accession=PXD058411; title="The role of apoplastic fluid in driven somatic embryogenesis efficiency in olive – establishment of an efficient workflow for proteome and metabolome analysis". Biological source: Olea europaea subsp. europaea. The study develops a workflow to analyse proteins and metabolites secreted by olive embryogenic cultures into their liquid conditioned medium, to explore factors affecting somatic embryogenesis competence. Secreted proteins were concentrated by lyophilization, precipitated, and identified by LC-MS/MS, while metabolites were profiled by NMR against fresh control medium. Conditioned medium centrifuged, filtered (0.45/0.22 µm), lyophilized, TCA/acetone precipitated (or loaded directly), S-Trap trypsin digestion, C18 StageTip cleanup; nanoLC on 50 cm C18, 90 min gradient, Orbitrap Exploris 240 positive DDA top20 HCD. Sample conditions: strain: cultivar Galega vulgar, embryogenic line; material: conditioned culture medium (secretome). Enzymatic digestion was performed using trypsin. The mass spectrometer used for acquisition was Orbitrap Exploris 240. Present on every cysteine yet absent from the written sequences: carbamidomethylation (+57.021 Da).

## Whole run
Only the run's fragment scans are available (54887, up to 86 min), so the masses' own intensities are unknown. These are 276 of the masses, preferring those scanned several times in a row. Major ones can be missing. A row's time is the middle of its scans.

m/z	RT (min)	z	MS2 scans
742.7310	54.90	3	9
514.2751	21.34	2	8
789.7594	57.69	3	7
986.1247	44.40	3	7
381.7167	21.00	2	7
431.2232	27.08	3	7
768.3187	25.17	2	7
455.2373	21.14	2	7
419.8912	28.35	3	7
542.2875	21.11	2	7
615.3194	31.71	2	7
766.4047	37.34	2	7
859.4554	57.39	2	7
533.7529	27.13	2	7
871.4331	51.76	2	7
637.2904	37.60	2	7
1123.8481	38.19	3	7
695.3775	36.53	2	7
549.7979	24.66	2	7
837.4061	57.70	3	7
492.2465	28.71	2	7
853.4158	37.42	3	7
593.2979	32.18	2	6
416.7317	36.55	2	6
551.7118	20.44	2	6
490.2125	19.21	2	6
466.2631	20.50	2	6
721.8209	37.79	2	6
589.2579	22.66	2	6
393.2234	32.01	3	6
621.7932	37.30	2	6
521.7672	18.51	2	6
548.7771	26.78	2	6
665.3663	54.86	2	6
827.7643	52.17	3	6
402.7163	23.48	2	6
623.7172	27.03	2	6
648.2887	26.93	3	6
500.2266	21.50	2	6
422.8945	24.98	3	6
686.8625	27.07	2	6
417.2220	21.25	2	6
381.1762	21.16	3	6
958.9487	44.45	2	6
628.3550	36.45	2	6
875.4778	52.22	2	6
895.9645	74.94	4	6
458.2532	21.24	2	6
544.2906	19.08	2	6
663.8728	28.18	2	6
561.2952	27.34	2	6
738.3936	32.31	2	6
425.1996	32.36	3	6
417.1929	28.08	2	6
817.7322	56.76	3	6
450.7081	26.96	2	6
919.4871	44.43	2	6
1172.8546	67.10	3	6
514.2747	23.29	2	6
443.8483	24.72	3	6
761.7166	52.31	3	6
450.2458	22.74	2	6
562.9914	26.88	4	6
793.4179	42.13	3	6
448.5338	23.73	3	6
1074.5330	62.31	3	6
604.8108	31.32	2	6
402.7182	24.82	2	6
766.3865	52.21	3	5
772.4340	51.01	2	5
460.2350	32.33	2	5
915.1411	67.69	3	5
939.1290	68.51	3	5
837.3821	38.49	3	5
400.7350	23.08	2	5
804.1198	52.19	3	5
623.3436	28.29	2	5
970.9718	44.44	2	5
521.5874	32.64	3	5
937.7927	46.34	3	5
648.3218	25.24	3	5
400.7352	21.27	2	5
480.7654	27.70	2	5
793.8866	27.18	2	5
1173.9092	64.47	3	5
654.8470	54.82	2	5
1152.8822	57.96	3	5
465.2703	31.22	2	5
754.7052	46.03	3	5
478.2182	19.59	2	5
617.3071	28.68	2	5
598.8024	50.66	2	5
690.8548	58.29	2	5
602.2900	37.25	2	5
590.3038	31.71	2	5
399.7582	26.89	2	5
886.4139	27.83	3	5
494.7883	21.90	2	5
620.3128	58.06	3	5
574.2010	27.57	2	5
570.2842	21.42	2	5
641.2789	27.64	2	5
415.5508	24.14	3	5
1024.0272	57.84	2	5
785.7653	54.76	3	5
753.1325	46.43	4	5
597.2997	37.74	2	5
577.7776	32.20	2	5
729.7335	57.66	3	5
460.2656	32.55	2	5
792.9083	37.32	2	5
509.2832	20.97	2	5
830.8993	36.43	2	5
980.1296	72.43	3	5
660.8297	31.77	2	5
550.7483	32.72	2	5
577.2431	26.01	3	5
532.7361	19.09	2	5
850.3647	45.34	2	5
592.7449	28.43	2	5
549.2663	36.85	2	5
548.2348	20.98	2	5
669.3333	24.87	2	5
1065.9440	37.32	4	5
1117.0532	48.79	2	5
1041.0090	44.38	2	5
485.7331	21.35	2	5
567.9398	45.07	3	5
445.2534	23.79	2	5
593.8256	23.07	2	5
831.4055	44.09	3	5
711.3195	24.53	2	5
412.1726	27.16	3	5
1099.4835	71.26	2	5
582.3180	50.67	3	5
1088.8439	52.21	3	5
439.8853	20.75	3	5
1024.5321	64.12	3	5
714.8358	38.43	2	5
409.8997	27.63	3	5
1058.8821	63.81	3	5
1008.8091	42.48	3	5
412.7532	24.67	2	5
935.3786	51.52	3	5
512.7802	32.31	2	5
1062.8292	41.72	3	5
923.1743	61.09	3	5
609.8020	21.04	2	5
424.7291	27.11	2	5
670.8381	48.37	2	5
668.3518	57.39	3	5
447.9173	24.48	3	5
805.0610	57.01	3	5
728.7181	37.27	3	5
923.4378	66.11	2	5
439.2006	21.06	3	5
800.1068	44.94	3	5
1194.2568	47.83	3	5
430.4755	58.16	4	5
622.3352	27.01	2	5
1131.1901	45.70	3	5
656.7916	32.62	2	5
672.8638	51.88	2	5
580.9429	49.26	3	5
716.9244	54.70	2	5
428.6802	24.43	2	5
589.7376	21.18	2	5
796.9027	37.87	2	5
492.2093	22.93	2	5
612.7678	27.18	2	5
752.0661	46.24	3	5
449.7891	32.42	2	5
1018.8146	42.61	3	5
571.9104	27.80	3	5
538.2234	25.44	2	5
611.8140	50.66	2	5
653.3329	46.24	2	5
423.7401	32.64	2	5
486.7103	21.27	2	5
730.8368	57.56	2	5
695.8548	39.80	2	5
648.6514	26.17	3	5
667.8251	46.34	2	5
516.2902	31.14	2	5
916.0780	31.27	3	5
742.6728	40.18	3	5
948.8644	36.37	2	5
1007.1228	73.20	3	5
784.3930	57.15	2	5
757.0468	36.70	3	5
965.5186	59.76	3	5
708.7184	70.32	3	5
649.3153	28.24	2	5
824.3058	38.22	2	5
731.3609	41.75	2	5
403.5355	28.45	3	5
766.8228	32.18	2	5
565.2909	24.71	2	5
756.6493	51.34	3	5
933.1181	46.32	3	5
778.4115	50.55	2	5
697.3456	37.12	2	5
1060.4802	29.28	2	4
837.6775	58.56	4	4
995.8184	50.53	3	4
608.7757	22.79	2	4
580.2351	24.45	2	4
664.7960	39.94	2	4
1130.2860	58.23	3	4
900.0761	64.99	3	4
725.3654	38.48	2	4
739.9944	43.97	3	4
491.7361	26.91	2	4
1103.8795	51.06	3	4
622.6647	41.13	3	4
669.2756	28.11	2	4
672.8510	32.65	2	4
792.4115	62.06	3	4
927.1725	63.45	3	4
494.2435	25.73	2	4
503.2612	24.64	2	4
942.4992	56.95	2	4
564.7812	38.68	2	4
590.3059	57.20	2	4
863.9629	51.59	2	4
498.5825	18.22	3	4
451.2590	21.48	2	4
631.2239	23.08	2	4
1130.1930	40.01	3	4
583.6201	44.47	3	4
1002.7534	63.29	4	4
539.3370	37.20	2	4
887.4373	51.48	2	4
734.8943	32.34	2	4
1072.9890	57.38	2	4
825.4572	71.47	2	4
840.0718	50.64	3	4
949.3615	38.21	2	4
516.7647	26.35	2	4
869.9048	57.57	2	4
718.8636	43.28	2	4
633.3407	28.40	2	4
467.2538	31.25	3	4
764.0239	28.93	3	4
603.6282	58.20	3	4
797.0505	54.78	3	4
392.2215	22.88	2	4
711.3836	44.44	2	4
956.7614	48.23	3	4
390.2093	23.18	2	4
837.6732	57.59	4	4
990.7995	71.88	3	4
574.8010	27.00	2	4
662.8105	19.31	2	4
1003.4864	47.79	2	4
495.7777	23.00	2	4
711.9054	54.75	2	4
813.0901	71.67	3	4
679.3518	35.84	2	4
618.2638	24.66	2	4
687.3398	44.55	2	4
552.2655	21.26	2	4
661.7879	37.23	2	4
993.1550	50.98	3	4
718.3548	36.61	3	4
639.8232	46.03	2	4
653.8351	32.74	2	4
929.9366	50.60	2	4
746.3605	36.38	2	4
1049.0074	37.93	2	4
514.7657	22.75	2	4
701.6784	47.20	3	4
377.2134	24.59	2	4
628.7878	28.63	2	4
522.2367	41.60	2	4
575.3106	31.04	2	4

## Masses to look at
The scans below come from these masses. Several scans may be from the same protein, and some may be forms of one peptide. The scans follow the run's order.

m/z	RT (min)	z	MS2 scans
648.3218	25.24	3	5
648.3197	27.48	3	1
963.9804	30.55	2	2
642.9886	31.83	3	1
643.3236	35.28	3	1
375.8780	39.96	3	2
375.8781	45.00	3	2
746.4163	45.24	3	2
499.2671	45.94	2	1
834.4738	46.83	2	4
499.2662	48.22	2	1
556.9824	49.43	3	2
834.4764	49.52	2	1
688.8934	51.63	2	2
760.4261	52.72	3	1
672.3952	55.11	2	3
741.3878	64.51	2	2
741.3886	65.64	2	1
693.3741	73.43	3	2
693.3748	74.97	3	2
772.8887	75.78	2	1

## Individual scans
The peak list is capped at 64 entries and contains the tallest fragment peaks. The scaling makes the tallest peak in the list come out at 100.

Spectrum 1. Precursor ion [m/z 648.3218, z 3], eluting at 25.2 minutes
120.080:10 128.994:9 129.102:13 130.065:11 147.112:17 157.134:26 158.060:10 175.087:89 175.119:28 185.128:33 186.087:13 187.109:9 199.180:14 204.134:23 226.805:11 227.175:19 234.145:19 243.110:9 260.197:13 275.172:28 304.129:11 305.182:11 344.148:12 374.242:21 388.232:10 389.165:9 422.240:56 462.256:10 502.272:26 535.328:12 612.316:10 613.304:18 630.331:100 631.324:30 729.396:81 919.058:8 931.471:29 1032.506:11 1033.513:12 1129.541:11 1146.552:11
Fragment matches: {"y1": 175.12, "y3": 388.23, "y4": 502.27, "y5": 630.33, "y6": 729.40, "y7": 931.47, "y8": 1032.51, "y9": 1146.55, "b2": 185.13, "b6": 612.32, "y5-17": 613.30, "y9-17": 1129.54, "a2": 157.13, "int. AN": 186.09, "int. NQ": 243.11, "int. TW(ox)": 304.13, "y8 M+1": 1033.51}
Sequences that fit:
1. LAANQNNANTW(ox)VQNNVR, 90%

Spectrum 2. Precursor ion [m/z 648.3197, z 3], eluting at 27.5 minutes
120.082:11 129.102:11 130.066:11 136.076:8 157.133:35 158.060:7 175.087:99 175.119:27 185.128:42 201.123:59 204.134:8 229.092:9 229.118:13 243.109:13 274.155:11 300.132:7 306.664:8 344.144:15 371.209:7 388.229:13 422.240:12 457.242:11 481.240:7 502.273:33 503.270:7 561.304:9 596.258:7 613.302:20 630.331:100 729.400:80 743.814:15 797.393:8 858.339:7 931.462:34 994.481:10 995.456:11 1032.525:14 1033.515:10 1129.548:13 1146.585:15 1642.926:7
The same precursor as scan 1, but 2 min later. Recurring here: scan 1's b2, y1, y3, y4, y5, y6, y7 and y8.
Fragment matches: {"y1": 175.12, "y3": 388.23, "y4": 502.27, "y5": 630.33, "y6": 729.40, "y7": 931.46, "y8": 1032.53, "b2": 185.13, "b8": 797.39, "y3-17": 371.21, "y5-17": 613.30, "y9-17": 1129.55, "b5-17": 481.24, "b10-18": 994.48, "b10-17": 995.46, "a2": 157.13, "int. NN": 229.09, "int. NQ": 243.11, "int. NNA": 300.13}
Sequences that fit:
1. LAANQNNANTW(ox)VQNNVR, 90%

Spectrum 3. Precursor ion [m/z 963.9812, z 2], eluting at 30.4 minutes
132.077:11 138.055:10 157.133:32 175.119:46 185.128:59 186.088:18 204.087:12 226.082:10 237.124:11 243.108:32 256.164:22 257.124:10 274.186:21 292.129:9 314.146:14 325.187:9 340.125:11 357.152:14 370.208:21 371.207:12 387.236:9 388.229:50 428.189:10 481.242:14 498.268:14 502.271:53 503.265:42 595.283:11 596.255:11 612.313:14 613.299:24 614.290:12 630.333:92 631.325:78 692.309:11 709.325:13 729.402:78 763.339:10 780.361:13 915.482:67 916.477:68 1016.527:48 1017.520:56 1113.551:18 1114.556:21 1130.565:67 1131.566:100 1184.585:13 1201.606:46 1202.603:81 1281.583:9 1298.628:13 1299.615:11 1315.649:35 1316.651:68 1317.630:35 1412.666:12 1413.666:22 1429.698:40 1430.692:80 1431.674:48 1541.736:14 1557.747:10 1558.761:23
Against scan 2, the neutral mass is about 15.99 Da lighter. The peaks in common include scan 2's b2, y1, y3, y4, y5 and y6. Shifted by that mass: that scan's y7 to 915.48, y8 to 1016.53.
Fragment matches: {"y1": 175.12, "y2": 274.19, "y3": 388.23, "y4": 502.27, "y5": 630.33, "y6": 729.40, "y7": 915.48, "y8": 1016.53, "y9": 1130.57, "y10": 1201.61, "y11": 1315.65, "y12": 1429.70, "y13": 1557.75, "b2": 185.13, "b3": 256.16, "b4": 370.21, "b5": 498.27, "b6": 612.31, "y3-17": 371.21, "y5-17": 613.30, "y9-17": 1113.55, "y10-17": 1184.59, "y11-17": 1298.63, "y12-17": 1412.67, "b5-17": 481.24, "b6-17": 595.28, "b7-17": 709.33, "b8-17": 780.36, "a2": 157.13, "int. AN": 186.09, "int. NQ": 243.11, "int. AAN": 257.12, "int. ANQ": 314.15, "int. NQN": 357.15, "int. ANQN": 428.19, "y9-17 M+1": 1114.56}
Sequences that fit:
1. LAANQNNANTWVQNNVR, 99%

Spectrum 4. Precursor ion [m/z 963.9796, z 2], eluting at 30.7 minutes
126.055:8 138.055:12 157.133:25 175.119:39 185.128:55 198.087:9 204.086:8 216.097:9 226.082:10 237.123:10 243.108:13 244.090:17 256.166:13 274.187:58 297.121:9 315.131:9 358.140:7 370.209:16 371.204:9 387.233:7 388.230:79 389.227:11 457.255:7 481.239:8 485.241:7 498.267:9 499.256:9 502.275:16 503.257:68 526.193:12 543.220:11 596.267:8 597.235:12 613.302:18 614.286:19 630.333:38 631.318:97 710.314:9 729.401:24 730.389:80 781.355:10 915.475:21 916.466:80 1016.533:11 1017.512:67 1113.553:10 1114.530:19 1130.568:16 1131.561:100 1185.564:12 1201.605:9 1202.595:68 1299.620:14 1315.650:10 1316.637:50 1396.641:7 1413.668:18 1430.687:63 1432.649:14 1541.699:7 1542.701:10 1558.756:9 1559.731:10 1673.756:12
Same precursor as scan 3 and at about the same time. Recurring here: scan 3's y4, y5, y6, y7, y8, y9, y10 and y11.
Fragment matches: {"y1": 175.12, "y2": 274.19, "y3": 388.23, "y4": 502.28, "y5": 630.33, "y6": 729.40, "y7": 915.48, "y8": 1016.53, "y9": 1130.57, "y10": 1201.61, "y11": 1315.65, "b2": 185.13, "b3": 256.17, "b4": 370.21, "b5": 498.27, "y3-17": 371.20, "y4-17": 485.24, "y5-17": 613.30, "y9-17": 1113.55, "b5-17": 481.24, "a2": 157.13}
Sequences that fit:
1. LAANQNNANTWVQNNVR, 99%

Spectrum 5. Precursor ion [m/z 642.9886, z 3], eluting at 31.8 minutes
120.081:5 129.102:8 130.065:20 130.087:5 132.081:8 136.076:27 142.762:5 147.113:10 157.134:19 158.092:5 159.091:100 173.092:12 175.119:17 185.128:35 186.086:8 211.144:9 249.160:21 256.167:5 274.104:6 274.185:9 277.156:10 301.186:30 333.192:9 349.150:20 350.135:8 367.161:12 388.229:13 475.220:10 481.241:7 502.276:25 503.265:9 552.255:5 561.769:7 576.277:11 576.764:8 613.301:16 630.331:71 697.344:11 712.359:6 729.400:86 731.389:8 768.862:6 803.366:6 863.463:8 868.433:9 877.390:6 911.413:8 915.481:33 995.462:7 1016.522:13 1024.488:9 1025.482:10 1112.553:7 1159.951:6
The same neutral mass as scan 4, in a different charge state. The peaks in common include that scan's y1, y2, y3, y4, y5, y6, y7 and y8.
Fragment matches: {"y1": 175.12, "y2": 274.19, "y3": 388.23, "y4": 502.28, "y5": 630.33, "y6": 729.40, "y7": 915.48, "y8": 1016.52, "b2": 185.13, "b3": 256.17, "y1-17": 158.09, "y5-17": 613.30, "y9-18": 1112.55, "b5-17": 481.24, "b10-17": 995.46, "a2": 157.13, "int. AN": 186.09, "Imm-W": 159.09}
Sequences that fit:
1. LAANQNNANTWVQNNVR, 99%

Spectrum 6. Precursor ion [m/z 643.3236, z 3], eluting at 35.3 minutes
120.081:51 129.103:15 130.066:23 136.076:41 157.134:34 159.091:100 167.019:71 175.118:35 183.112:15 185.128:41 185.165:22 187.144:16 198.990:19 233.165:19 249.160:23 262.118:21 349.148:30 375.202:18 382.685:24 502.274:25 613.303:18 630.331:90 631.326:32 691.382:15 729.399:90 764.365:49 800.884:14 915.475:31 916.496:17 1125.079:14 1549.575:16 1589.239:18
Fragment matches: {"y1": 175.12, "y4": 502.27, "y5": 630.33, "y6": 729.40, "y7": 915.48, "b2": 185.13, "y5-17": 613.30, "a2": 157.13, "Imm-W": 159.09}
Sequences that fit:
1. LAANQNNANTWVQNNVR at M+1, 70%
2. LAANQDNANTWVQNNVR, 15%

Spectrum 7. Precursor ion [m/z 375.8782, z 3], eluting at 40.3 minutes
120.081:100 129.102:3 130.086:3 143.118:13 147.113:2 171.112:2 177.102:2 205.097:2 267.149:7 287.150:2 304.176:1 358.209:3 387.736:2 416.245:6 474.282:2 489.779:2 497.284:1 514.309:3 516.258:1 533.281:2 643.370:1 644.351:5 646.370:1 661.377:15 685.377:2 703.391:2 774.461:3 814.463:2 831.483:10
Fragment matches: {"y1": 147.11, "y3": 358.21, "y4": 514.31, "y5": 661.38, "y6": 774.46, "y6^2": 387.74, "y7": 831.48, "y7^2": 416.25, "y8^2": 489.78, "y1-18": 129.10, "y1-17": 130.09, "y4-17": 497.28, "y5-17": 644.35, "y7-17": 814.46, "a2": 267.15, "int. GL-28": 143.12, "int. GL": 171.11, "int. FG-28": 177.10, "int. FG": 205.10, "int. FR": 304.18, "int. GLFR": 474.28, "Imm-F": 120.08}
Sequences that fit:
1. FFGLFRPNK, 99%

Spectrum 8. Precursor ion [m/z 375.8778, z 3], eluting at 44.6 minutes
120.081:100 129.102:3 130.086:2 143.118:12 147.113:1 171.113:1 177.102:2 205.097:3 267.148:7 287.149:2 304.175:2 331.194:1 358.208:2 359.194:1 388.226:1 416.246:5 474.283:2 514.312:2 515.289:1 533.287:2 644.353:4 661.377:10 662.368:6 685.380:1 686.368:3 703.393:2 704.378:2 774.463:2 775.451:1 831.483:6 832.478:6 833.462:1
The same precursor as scan 7, but 4 min later. The peaks in common include that scan's y1, y3, y4, y5, y6, y7 and y7^2.
Fragment matches: {"y1": 147.11, "y3": 358.21, "y4": 514.31, "y5": 661.38, "y5^2": 331.19, "y6": 774.46, "y7": 831.48, "y7^2": 416.25, "y1-18": 129.10, "y1-17": 130.09, "y5-17": 644.35, "a2": 267.15, "int. GL-28": 143.12, "int. GL": 171.11, "int. FG-28": 177.10, "int. FG": 205.10, "int. FR": 304.18, "int. GLFR": 474.28, "Imm-F": 120.08}
Sequences that fit:
1. FFGLFRPNK, 99%

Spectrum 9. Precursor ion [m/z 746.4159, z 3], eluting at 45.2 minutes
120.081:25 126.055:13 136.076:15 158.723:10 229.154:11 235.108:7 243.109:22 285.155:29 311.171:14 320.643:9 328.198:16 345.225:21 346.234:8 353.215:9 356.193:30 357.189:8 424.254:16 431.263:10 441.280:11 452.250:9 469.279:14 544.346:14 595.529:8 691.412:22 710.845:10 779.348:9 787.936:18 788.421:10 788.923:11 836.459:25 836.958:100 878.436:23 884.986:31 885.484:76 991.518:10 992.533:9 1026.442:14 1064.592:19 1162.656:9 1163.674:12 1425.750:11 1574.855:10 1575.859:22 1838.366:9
Fragment matches: {"y3": 345.23, "y10": 1162.66, "y14": 1574.86, "y14^2": 787.94, "y15^2": 836.46, "y16^2": 884.99, "b3": 285.16, "b4": 356.19, "b5": 469.28, "y3-17": 328.20, "b5-17": 452.25, "a5": 441.28, "int. GNA": 243.11, "Imm-Y": 136.08}
Sequences that fit:
1. LGNALPPPSEVVALYKQN(deam)GIR, 90%

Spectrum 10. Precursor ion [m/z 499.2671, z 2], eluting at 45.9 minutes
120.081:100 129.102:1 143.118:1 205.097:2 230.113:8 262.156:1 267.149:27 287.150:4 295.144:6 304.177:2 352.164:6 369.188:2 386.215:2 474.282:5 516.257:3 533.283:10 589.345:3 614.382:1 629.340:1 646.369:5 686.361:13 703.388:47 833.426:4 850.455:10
Against scan 8, the neutral mass is about 128.09 Da lighter. Shifted by that mass, divided by the ion's charge: scan 8's y3 to 230.11 (y2 here), y4 to 386.22 (y3 here), y5 to 533.28 (y4 here), y5^2 to 267.15 (y4^2 here), y6 to 646.37 (y5 here).
Fragment matches: {"y2": 230.11, "y3": 386.22, "y4": 533.28, "y4^2": 267.15, "y5": 646.37, "y6": 703.39, "y7": 850.46, "b2": 295.14, "b3": 352.16, "y3-17": 369.19, "y4-17": 516.26, "y5-17": 629.34, "y6-17": 686.36, "y7-17": 833.43, "int. FG": 205.10, "int. FR": 304.18, "int. GLFR": 474.28, "Imm-F": 120.08}
Sequences that fit:
1. FFGLFRPN, 99%

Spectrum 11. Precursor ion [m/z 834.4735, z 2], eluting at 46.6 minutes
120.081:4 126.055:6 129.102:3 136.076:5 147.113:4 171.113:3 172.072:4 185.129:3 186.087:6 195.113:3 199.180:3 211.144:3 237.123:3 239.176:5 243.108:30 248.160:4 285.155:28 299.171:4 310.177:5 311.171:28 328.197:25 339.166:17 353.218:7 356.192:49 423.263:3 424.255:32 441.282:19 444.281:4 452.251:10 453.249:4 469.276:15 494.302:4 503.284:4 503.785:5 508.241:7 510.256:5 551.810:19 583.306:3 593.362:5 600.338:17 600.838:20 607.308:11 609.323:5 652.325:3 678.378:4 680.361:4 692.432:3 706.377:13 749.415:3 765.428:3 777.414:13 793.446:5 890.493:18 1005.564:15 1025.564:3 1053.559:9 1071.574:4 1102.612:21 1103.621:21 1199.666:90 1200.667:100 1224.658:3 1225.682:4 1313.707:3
Against scan 9, the neutral mass is about 569.29 Da lighter. Shared peaks include that scan's b3, b4 and b5. Shifted by that mass, divided by the ion's charge: scan 9's y10 to 593.36 (y5 here), y14 to 1005.56 (y9 here), y14^2 to 503.28 (y9^2 here), y15^2 to 551.81 (y10^2 here), y16^2 to 600.34 (y11^2 here).
Fragment matches: {"y1": 147.11, "y2": 310.18, "y3": 423.26, "y4": 494.30, "y5": 593.36, "y6": 692.43, "y9": 1005.56, "y9^2": 503.28, "y10": 1102.61, "y10^2": 551.81, "y11": 1199.67, "y11^2": 600.34, "y14^2": 749.42, "b2": 171.11, "b3": 285.16, "b4": 356.19, "b5": 469.28, "y1-18": 129.10, "y8-18": 890.49, "b4-17": 339.17, "b5-17": 452.25, "a4": 328.20, "a5": 441.28, "int. GN": 172.07, "int. AL": 185.13, "int. NA": 186.09, "int. PP": 195.11, "int. LP": 211.14, "int. GNA": 243.11, "int. NAL": 299.17, "int. PPPSE": 508.24, "int. PPSEV": 510.26, "int. PSEVVA": 583.31, "int. PPPSEV": 607.31, "int. PPSEVV": 609.32, "Imm-Y": 136.08, "y9^2 M+1": 503.79, "y11^2 M+1": 600.84, "y10 M+1": 1103.62, "y11 M+1": 1200.67}
Sequences that fit:
1. LGNALPPPSEVVALYK, 99%

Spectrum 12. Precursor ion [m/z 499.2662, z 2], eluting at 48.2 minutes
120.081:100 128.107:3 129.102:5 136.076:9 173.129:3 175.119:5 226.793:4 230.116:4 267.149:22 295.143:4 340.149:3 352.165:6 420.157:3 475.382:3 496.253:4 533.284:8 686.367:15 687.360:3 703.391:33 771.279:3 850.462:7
The same precursor as scan 10, but 2 min later. Shared peaks include scan 10's b2, b3, y2, y4, y4^2, y6 and y7.
Fragment matches: {"y2": 230.12, "y4": 533.28, "y4^2": 267.15, "y6": 703.39, "y7": 850.46, "b2": 295.14, "b3": 352.17, "y6-17": 686.37, "Imm-F": 120.08}
Sequences that fit:
1. FFGLFRPN, 98%

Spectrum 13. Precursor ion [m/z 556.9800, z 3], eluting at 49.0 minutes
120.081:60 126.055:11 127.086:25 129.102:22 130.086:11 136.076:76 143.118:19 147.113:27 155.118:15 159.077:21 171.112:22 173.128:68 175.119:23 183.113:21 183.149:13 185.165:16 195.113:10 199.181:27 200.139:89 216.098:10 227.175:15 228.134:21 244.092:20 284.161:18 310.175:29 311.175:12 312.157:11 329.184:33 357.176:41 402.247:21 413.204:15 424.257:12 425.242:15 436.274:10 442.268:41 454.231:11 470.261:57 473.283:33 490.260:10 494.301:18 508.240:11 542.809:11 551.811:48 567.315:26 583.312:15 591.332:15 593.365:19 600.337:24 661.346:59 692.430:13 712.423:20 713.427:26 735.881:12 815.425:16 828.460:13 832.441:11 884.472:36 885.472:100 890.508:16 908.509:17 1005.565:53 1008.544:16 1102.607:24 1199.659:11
Relative to scan 11, the neutral mass is about 0.99 Da heavier. The peaks in common include that scan's y4, y5, y6, y9, y10, y10^2, y11 and y11^2. Moved by the same mass: scan 11's b4 to 357.18, b5 to 470.26.
Fragment matches: {"y1": 147.11, "y2": 310.18, "y4": 494.30, "y5": 593.37, "y6": 692.43, "y8": 908.51, "y9": 1005.57, "y10": 1102.61, "y10^2": 551.81, "y11": 1199.66, "y11^2": 600.34, "b2": 171.11, "b4": 357.18, "b5": 470.26, "b6": 567.32, "y1-18": 129.10, "y1-17": 130.09, "y10-18^2": 542.81, "y11-18^2": 591.33, "a2": 143.12, "a4": 329.18, "a5": 442.27, "int. GN(deam)A": 244.09, "int. PSEV": 413.20, "int. PPPSE": 508.24, "int. PSEVVA": 583.31, "Imm-Y": 136.08}
Sequences that fit:
1. LGN(deam)ALPPPSEVVALYK, 95%

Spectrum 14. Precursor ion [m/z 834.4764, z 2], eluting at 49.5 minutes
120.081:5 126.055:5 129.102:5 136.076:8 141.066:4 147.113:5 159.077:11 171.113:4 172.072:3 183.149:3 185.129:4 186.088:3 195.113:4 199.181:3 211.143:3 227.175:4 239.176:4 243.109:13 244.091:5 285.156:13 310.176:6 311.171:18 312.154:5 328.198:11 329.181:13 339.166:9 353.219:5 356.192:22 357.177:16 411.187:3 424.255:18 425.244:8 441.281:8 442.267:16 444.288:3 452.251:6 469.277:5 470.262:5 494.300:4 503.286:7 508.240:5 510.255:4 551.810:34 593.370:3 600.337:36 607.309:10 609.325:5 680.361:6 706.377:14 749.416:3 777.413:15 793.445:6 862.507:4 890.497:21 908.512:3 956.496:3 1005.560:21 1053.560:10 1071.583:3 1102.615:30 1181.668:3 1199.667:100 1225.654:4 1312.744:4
The same precursor as scan 11, but 3 min later. Recurring here: scan 11's y5, y9, y9^2, y10, y10^2, y11, y11^2 and y14^2.
Fragment matches: {"y1": 147.11, "y2": 310.18, "y4": 494.30, "y5": 593.37, "y8": 908.51, "y9": 1005.56, "y9^2": 503.29, "y10": 1102.62, "y10^2": 551.81, "y11": 1199.67, "y11^2": 600.34, "y12": 1312.74, "y14^2": 749.42, "b2": 171.11, "b3": 285.16, "b4": 356.19, "b5": 469.28, "y1-18": 129.10, "y8-18": 890.50, "b4-17": 339.17, "b5-17": 452.25, "a4": 328.20, "a5": 441.28, "int. GN": 172.07, "int. LP-28": 183.15, "int. AL": 185.13, "int. NA": 186.09, "int. PP": 195.11, "int. LP": 211.14, "int. GNA": 243.11, "int. PPSE": 411.19, "int. PPPSE": 508.24, "int. PPSEV": 510.26, "int. PPPSEV": 607.31, "int. PPSEVV": 609.33, "Imm-Y": 136.08}
Sequences that fit:
1. LGNALPPPSEVVALYK, 99%

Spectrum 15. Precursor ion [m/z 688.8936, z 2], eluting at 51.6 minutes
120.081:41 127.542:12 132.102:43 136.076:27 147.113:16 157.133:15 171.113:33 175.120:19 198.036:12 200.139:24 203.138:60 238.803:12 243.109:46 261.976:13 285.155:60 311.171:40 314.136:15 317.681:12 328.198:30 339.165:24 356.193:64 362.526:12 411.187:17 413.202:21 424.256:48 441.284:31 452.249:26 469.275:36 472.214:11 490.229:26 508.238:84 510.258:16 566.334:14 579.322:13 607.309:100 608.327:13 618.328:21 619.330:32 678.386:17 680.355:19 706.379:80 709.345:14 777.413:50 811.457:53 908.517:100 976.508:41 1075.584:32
Relative to scan 11, this peptide measures about 291.16 Da lighter. Recurring here: scan 11's b2, b3, b4 and b5. Shifted by that mass: that scan's y3 to 132.10 (y1 here), y4 to 203.14 (y2 here), y10 to 811.46 (y8 here), y11 to 908.52 (y9 here).
Fragment matches: {"y1": 132.10, "y2": 203.14, "y8": 811.46, "y9": 908.52, "b2": 171.11, "b3": 285.16, "b4": 356.19, "b5": 469.28, "b6": 566.33, "b10": 976.51, "b11": 1075.58, "b4-17": 339.17, "b5-17": 452.25, "a4": 328.20, "a5": 441.28, "int. GNA": 243.11, "int. PSE": 314.14, "int. PPSE": 411.19, "int. PSEV": 413.20, "int. PPPSE": 508.24, "int. PPSEV": 510.26, "int. PPPSEV": 607.31}
Sequences that fit:
1. LGNALPPPSEVVAL, 99%

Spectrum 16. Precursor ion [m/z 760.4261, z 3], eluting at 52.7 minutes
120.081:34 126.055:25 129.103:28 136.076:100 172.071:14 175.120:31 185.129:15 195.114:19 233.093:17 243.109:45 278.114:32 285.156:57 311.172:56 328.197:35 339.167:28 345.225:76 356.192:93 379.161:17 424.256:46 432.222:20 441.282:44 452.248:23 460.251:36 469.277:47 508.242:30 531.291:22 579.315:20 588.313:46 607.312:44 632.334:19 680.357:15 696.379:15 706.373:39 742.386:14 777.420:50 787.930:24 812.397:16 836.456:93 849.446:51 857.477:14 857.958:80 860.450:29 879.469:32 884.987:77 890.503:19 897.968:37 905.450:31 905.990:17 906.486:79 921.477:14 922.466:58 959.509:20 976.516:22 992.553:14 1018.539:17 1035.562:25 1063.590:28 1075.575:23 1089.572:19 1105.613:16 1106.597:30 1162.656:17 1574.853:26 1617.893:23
Relative to scan 9, the neutral mass is about 42.03 Da heavier. The peaks in common include that scan's b3, b4, b5 and y3. Shifted by that mass, divided by the ion's charge: scan 9's y15^2 to 857.48, y16^2 to 905.99.
Fragment matches: {"y1": 175.12, "y3": 345.23, "y7": 921.48, "y9": 1105.61, "y15^2": 857.48, "y16^2": 905.99, "b3": 285.16, "b4": 356.19, "b5": 469.28, "b10": 976.52, "b11": 1075.58, "y3-17": 328.20, "b4-17": 339.17, "b5-17": 452.25, "b18-17^2": 959.51, "a5": 441.28, "int. GNA": 243.11, "int. PPPSE": 508.24, "int. PPPSEV": 607.31, "Imm-Y": 136.08}
Sequences that fit:
1. LGNALPPPSEVVALYK(carb)QNGIR, 80%

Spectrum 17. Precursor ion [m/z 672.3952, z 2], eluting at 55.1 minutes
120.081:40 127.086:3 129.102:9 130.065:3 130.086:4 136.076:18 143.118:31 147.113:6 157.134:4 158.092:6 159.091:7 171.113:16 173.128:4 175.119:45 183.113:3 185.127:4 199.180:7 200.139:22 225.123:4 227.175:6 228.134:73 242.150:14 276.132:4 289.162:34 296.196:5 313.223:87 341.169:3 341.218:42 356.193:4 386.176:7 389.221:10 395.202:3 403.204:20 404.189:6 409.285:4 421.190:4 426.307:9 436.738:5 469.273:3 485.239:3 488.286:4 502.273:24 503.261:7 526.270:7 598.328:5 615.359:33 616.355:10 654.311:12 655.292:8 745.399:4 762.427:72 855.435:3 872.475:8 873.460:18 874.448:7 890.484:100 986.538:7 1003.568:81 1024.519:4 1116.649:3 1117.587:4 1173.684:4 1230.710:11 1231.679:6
Fragment matches: {"y1": 175.12, "y2": 289.16, "y3": 403.20, "y4": 502.27, "y5": 615.36, "y6": 762.43, "y7": 890.48, "y8": 1003.57, "y9": 1116.65, "y10": 1173.68, "b2": 171.11, "b3": 228.13, "b4": 341.22, "y1-17": 158.09, "y3-17": 386.18, "y5-17": 598.33, "y6-17": 745.40, "y7-17": 873.46, "y8-17": 986.54, "a2": 143.12, "a3": 200.14, "a4": 313.22, "int. II-28": 199.18, "int. II": 227.18, "int. IQ": 242.15, "int. QF": 276.13, "int. IQF": 389.22, "int. QFLV": 488.29, "Imm-F": 120.08}
Sequences that fit:
1. LGGIIQFLVNNR, 99%

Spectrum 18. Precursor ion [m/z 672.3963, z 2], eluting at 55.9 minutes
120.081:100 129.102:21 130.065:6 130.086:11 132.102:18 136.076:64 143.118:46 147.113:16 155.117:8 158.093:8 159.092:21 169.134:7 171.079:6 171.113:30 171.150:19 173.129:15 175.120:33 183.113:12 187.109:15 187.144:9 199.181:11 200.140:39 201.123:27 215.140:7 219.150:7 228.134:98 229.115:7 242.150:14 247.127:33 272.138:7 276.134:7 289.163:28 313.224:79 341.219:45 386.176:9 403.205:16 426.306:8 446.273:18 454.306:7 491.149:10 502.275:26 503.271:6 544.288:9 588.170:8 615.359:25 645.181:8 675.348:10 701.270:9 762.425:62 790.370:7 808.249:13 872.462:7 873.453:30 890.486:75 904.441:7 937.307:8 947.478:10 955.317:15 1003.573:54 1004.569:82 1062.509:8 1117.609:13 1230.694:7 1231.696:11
Same precursor as scan 17. The peaks in common include scan 17's y1, y2, y3, y4, y5, y6, y7 and y8.
Fragment matches: {"y1": 175.12, "y2": 289.16, "y3": 403.21, "y4": 502.28, "y5": 615.36, "y6": 762.43, "y7": 890.49, "y8": 1003.57, "y11": 1230.69, "b2": 171.11, "b3": 228.13, "b4": 341.22, "b5": 454.31, "y1-17": 158.09, "y2-17": 272.14, "y3-17": 386.18, "y7-17": 873.45, "a2": 143.12, "a3": 200.14, "a4": 313.22, "a5": 426.31, "int. IQ": 242.15, "int. QF": 276.13, "Imm-F": 120.08}
Sequences that fit:
1. LGGIIQFLVNNR, 99%

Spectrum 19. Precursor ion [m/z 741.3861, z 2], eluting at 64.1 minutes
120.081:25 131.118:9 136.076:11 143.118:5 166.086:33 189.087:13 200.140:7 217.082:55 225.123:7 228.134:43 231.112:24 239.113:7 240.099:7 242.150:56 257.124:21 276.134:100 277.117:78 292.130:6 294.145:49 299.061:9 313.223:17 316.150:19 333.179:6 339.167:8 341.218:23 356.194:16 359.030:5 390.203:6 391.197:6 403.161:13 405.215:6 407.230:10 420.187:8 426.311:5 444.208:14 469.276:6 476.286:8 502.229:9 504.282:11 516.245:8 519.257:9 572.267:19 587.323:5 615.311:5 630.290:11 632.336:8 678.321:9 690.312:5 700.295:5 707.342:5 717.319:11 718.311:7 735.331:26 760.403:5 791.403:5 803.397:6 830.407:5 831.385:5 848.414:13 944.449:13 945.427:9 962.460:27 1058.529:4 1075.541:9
Fragment matches: {"y1": 166.09, "y2": 294.15, "y3": 407.23, "b2": 217.08, "b3": 316.15, "b4": 444.21, "b5": 572.27, "b6": 735.33, "b7": 848.41, "b9": 962.46, "b10": 1075.54, "y2-18": 276.13, "y2-17": 277.12, "y3-17": 390.20, "b6-18": 717.32, "b6-17": 718.31, "b7-18": 830.41, "b7-17": 831.39, "b9-18": 944.45, "b9-17": 945.43, "a2": 189.09, "int. VQ-28": 200.14, "int. VQ": 228.13, "int. IQ": 242.15, "int. QQ": 257.12, "int. QY": 292.13, "int. LGGI": 341.22, "int. VQQ": 356.19, "int. YLGG": 391.20, "int. QYL": 405.22, "int. QQY": 420.19, "int. VQQY": 519.26, "Imm-F": 120.08, "Imm-Y": 136.08}
Sequences that fit:
1. SEVQQYLGGIIQF, 99%

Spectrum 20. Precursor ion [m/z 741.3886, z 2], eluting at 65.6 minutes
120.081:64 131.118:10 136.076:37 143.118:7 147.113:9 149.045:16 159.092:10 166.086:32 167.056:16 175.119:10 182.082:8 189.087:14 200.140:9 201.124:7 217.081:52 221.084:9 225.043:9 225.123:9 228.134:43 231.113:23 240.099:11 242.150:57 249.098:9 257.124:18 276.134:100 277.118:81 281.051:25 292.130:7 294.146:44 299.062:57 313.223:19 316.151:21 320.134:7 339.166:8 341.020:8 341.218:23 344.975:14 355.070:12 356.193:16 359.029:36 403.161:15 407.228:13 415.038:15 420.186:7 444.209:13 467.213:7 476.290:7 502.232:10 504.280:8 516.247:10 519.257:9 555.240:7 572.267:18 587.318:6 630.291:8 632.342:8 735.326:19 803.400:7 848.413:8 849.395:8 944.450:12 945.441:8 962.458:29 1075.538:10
The same precursor as scan 19, but 2 min later. Recurring here: that scan's b5, b6, b7, b9, b10, y1, y2 and y3.
Fragment matches: {"y1": 166.09, "y2": 294.15, "y3": 407.23, "b2": 217.08, "b3": 316.15, "b4": 444.21, "b5": 572.27, "b6": 735.33, "b7": 848.41, "b9": 962.46, "b10": 1075.54, "y2-18": 276.13, "y2-17": 277.12, "b5-17": 555.24, "b9-18": 944.45, "a2": 189.09, "int. LGG": 228.13, "int. LGGI": 341.22, "int. VQQ": 356.19, "int. QQY": 420.19, "int. VQQY": 519.26, "Imm-F": 120.08, "Imm-Y": 136.08}
Sequences that fit:
1. SEVQQYLGGIIQF, 99%

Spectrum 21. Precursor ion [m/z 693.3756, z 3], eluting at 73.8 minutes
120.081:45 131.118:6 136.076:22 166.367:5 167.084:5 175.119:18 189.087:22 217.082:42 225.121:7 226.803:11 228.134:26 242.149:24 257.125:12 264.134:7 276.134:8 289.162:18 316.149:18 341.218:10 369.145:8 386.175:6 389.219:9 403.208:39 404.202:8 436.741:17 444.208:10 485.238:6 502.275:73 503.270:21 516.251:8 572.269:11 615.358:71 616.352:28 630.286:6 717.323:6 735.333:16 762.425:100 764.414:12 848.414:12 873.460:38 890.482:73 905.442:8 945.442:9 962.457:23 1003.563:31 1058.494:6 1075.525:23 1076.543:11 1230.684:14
Compared with scan 20, this peptide measures about 596.34 Da heavier. The peaks in common include that scan's b2, b3, b4, b5, b6, b7, b9 and b10. Shifted by that mass: that scan's y1 to 762.43 (y6 here), y2 to 890.48 (y7 here), y3 to 1003.56 (y8 here).
Fragment matches: {"y1": 175.12, "y2": 289.16, "y3": 403.21, "y4": 502.28, "y5": 615.36, "y6": 762.43, "y7": 890.48, "y8": 1003.56, "y11": 1230.68, "b2": 217.08, "b3": 316.15, "b4": 444.21, "b5": 572.27, "b6": 735.33, "b7": 848.41, "b8": 905.44, "b9": 962.46, "b10": 1075.53, "y3-17": 386.18, "y4-17": 485.24, "y7-17": 873.46, "b6-18": 717.32, "b9-17": 945.44, "a2": 189.09, "int. VQ": 228.13, "int. IQ": 242.15, "int. QQ": 257.13, "int. QF": 276.13, "int. LGGI": 341.22, "int. IQF": 389.22, "Imm-F": 120.08, "Imm-Y": 136.08}
Sequences that fit:
1. SEVQQYLGGIIQFLVNNR, 99%

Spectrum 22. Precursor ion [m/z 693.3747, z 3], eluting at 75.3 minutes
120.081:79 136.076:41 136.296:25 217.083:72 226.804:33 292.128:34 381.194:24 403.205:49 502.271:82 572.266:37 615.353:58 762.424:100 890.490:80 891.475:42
The same precursor as scan 21, but 2 min later. The peaks in common include scan 21's b2, b5, y3, y4, y5, y6 and y7.
Fragment matches: {"y3": 403.21, "y4": 502.27, "y5": 615.35, "y6": 762.42, "y7": 890.49, "b2": 217.08, "b5": 572.27, "int. QY": 292.13, "Imm-F": 120.08, "Imm-Y": 136.08}
Sequences that fit:
1. SEVQQYLGGIIQFLVNNR, 90%

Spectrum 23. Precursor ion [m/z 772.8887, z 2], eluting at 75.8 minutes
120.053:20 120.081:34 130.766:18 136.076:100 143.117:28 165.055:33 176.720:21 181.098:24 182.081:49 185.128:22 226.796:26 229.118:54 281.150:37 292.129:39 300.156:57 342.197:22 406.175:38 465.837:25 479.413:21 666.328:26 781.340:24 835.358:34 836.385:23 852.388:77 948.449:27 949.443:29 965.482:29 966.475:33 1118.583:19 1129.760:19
Fragment matches: {"y1": 182.08, "y2": 281.15, "b2": 292.13, "b3": 406.18, "b5": 666.33, "b6": 781.34, "b7": 852.39, "b8": 965.48, "b7-17": 835.36, "b8-17": 948.45, "int. AL": 185.13, "int. LD": 229.12, "int. DAL": 300.16, "Imm-F": 120.08, "Imm-Y": 136.08}
Sequences that fit:
1. YQNLFDALLDAVY, 99%

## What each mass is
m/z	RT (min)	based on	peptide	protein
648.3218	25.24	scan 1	LAANQNNANTW(ox)VQNNVR	a variant or close relative of Glucan endo-1,3-beta-glucosidase, acidic-like (A0A8S0T8E1)
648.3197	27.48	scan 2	LAANQNNANTW(ox)VQNNVR	a variant or close relative of Glucan endo-1,3-beta-glucosidase, acidic-like (A0A8S0T8E1)
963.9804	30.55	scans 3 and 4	LAANQNNANTWVQNNVR	a variant or close relative of Glucan endo-1,3-beta-glucosidase, acidic-like (A0A8S0T8E1)
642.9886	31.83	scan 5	LAANQNNANTWVQNNVR	a variant or close relative of Glucan endo-1,3-beta-glucosidase, acidic-like (A0A8S0T8E1)
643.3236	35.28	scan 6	LAANQNNANTWVQNNVR at M+1 (uncertain)	a variant or close relative of Glucan endo-1,3-beta-glucosidase, acidic-like (A0A8S0T8E1), if the peptide is right
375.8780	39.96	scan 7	FFGLFRPNK	a variant or close relative of Glucan endo-1,3-beta-glucosidase, acidic-like (A0A8S0T8E1)
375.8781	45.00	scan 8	FFGLFRPNK	a variant or close relative of Glucan endo-1,3-beta-glucosidase, acidic-like (A0A8S0T8E1)
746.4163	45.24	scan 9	LGNALPPPSEVVALYKQN(deam)GIR	Glucan endo-1,3-beta-glucosidase, acidic-like (A0A8S0T8E1)
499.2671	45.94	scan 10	FFGLFRPN	a variant or close relative of Glucan endo-1,3-beta-glucosidase, acidic-like (A0A8S0T8E1)
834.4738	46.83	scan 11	LGNALPPPSEVVALYK	Glucan endo-1,3-beta-glucosidase, acidic-like (A0A8S0T8E1)
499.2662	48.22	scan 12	FFGLFRPN	a variant or close relative of Glucan endo-1,3-beta-glucosidase, acidic-like (A0A8S0T8E1)
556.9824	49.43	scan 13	LGN(deam)ALPPPSEVVALYK	Glucan endo-1,3-beta-glucosidase, acidic-like (A0A8S0T8E1)
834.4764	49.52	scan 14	LGNALPPPSEVVALYK	Glucan endo-1,3-beta-glucosidase, acidic-like (A0A8S0T8E1)
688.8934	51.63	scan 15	LGNALPPPSEVVAL	Glucan endo-1,3-beta-glucosidase, acidic-like (A0A8S0T8E1)
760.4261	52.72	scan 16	LGNALPPPSEVVALYK(carb)QNGIR (uncertain)	Glucan endo-1,3-beta-glucosidase, acidic-like (A0A8S0T8E1), if the peptide is right
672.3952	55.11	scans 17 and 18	LGGIIQFLVNNR	a variant or close relative of Glucan endo-1,3-beta-glucosidase, acidic-like (A0A8S0T8E1)
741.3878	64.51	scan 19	SEVQQYLGGIIQF	a variant or close relative of Glucan endo-1,3-beta-glucosidase, acidic-like (A0A8S0T8E1)
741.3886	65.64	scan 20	SEVQQYLGGIIQF	a variant or close relative of Glucan endo-1,3-beta-glucosidase, acidic-like (A0A8S0T8E1)
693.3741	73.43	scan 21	SEVQQYLGGIIQFLVNNR	a variant or close relative of Glucan endo-1,3-beta-glucosidase, acidic-like (A0A8S0T8E1)
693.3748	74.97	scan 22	SEVQQYLGGIIQFLVNNR	a variant or close relative of Glucan endo-1,3-beta-glucosidase, acidic-like (A0A8S0T8E1)
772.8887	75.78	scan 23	YQNLFDALLDAVY	a variant or close relative of Glucan endo-1,3-beta-glucosidase, acidic-like (A0A8S0T8E1)

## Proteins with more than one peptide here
- Scans 1, 2, 3, 4, 5, 7, 8, 9, 10, 11, 12, 13, 14, 15, 17, 18, 19, 20, 21, 22 and 23: 10 peptides of Glucan endo-1,3-beta-glucosidase, acidic-like (OLEA9_A066957, A0A8S0T8E1) or of its close relatives. Scans 6 and 16 may belong here too.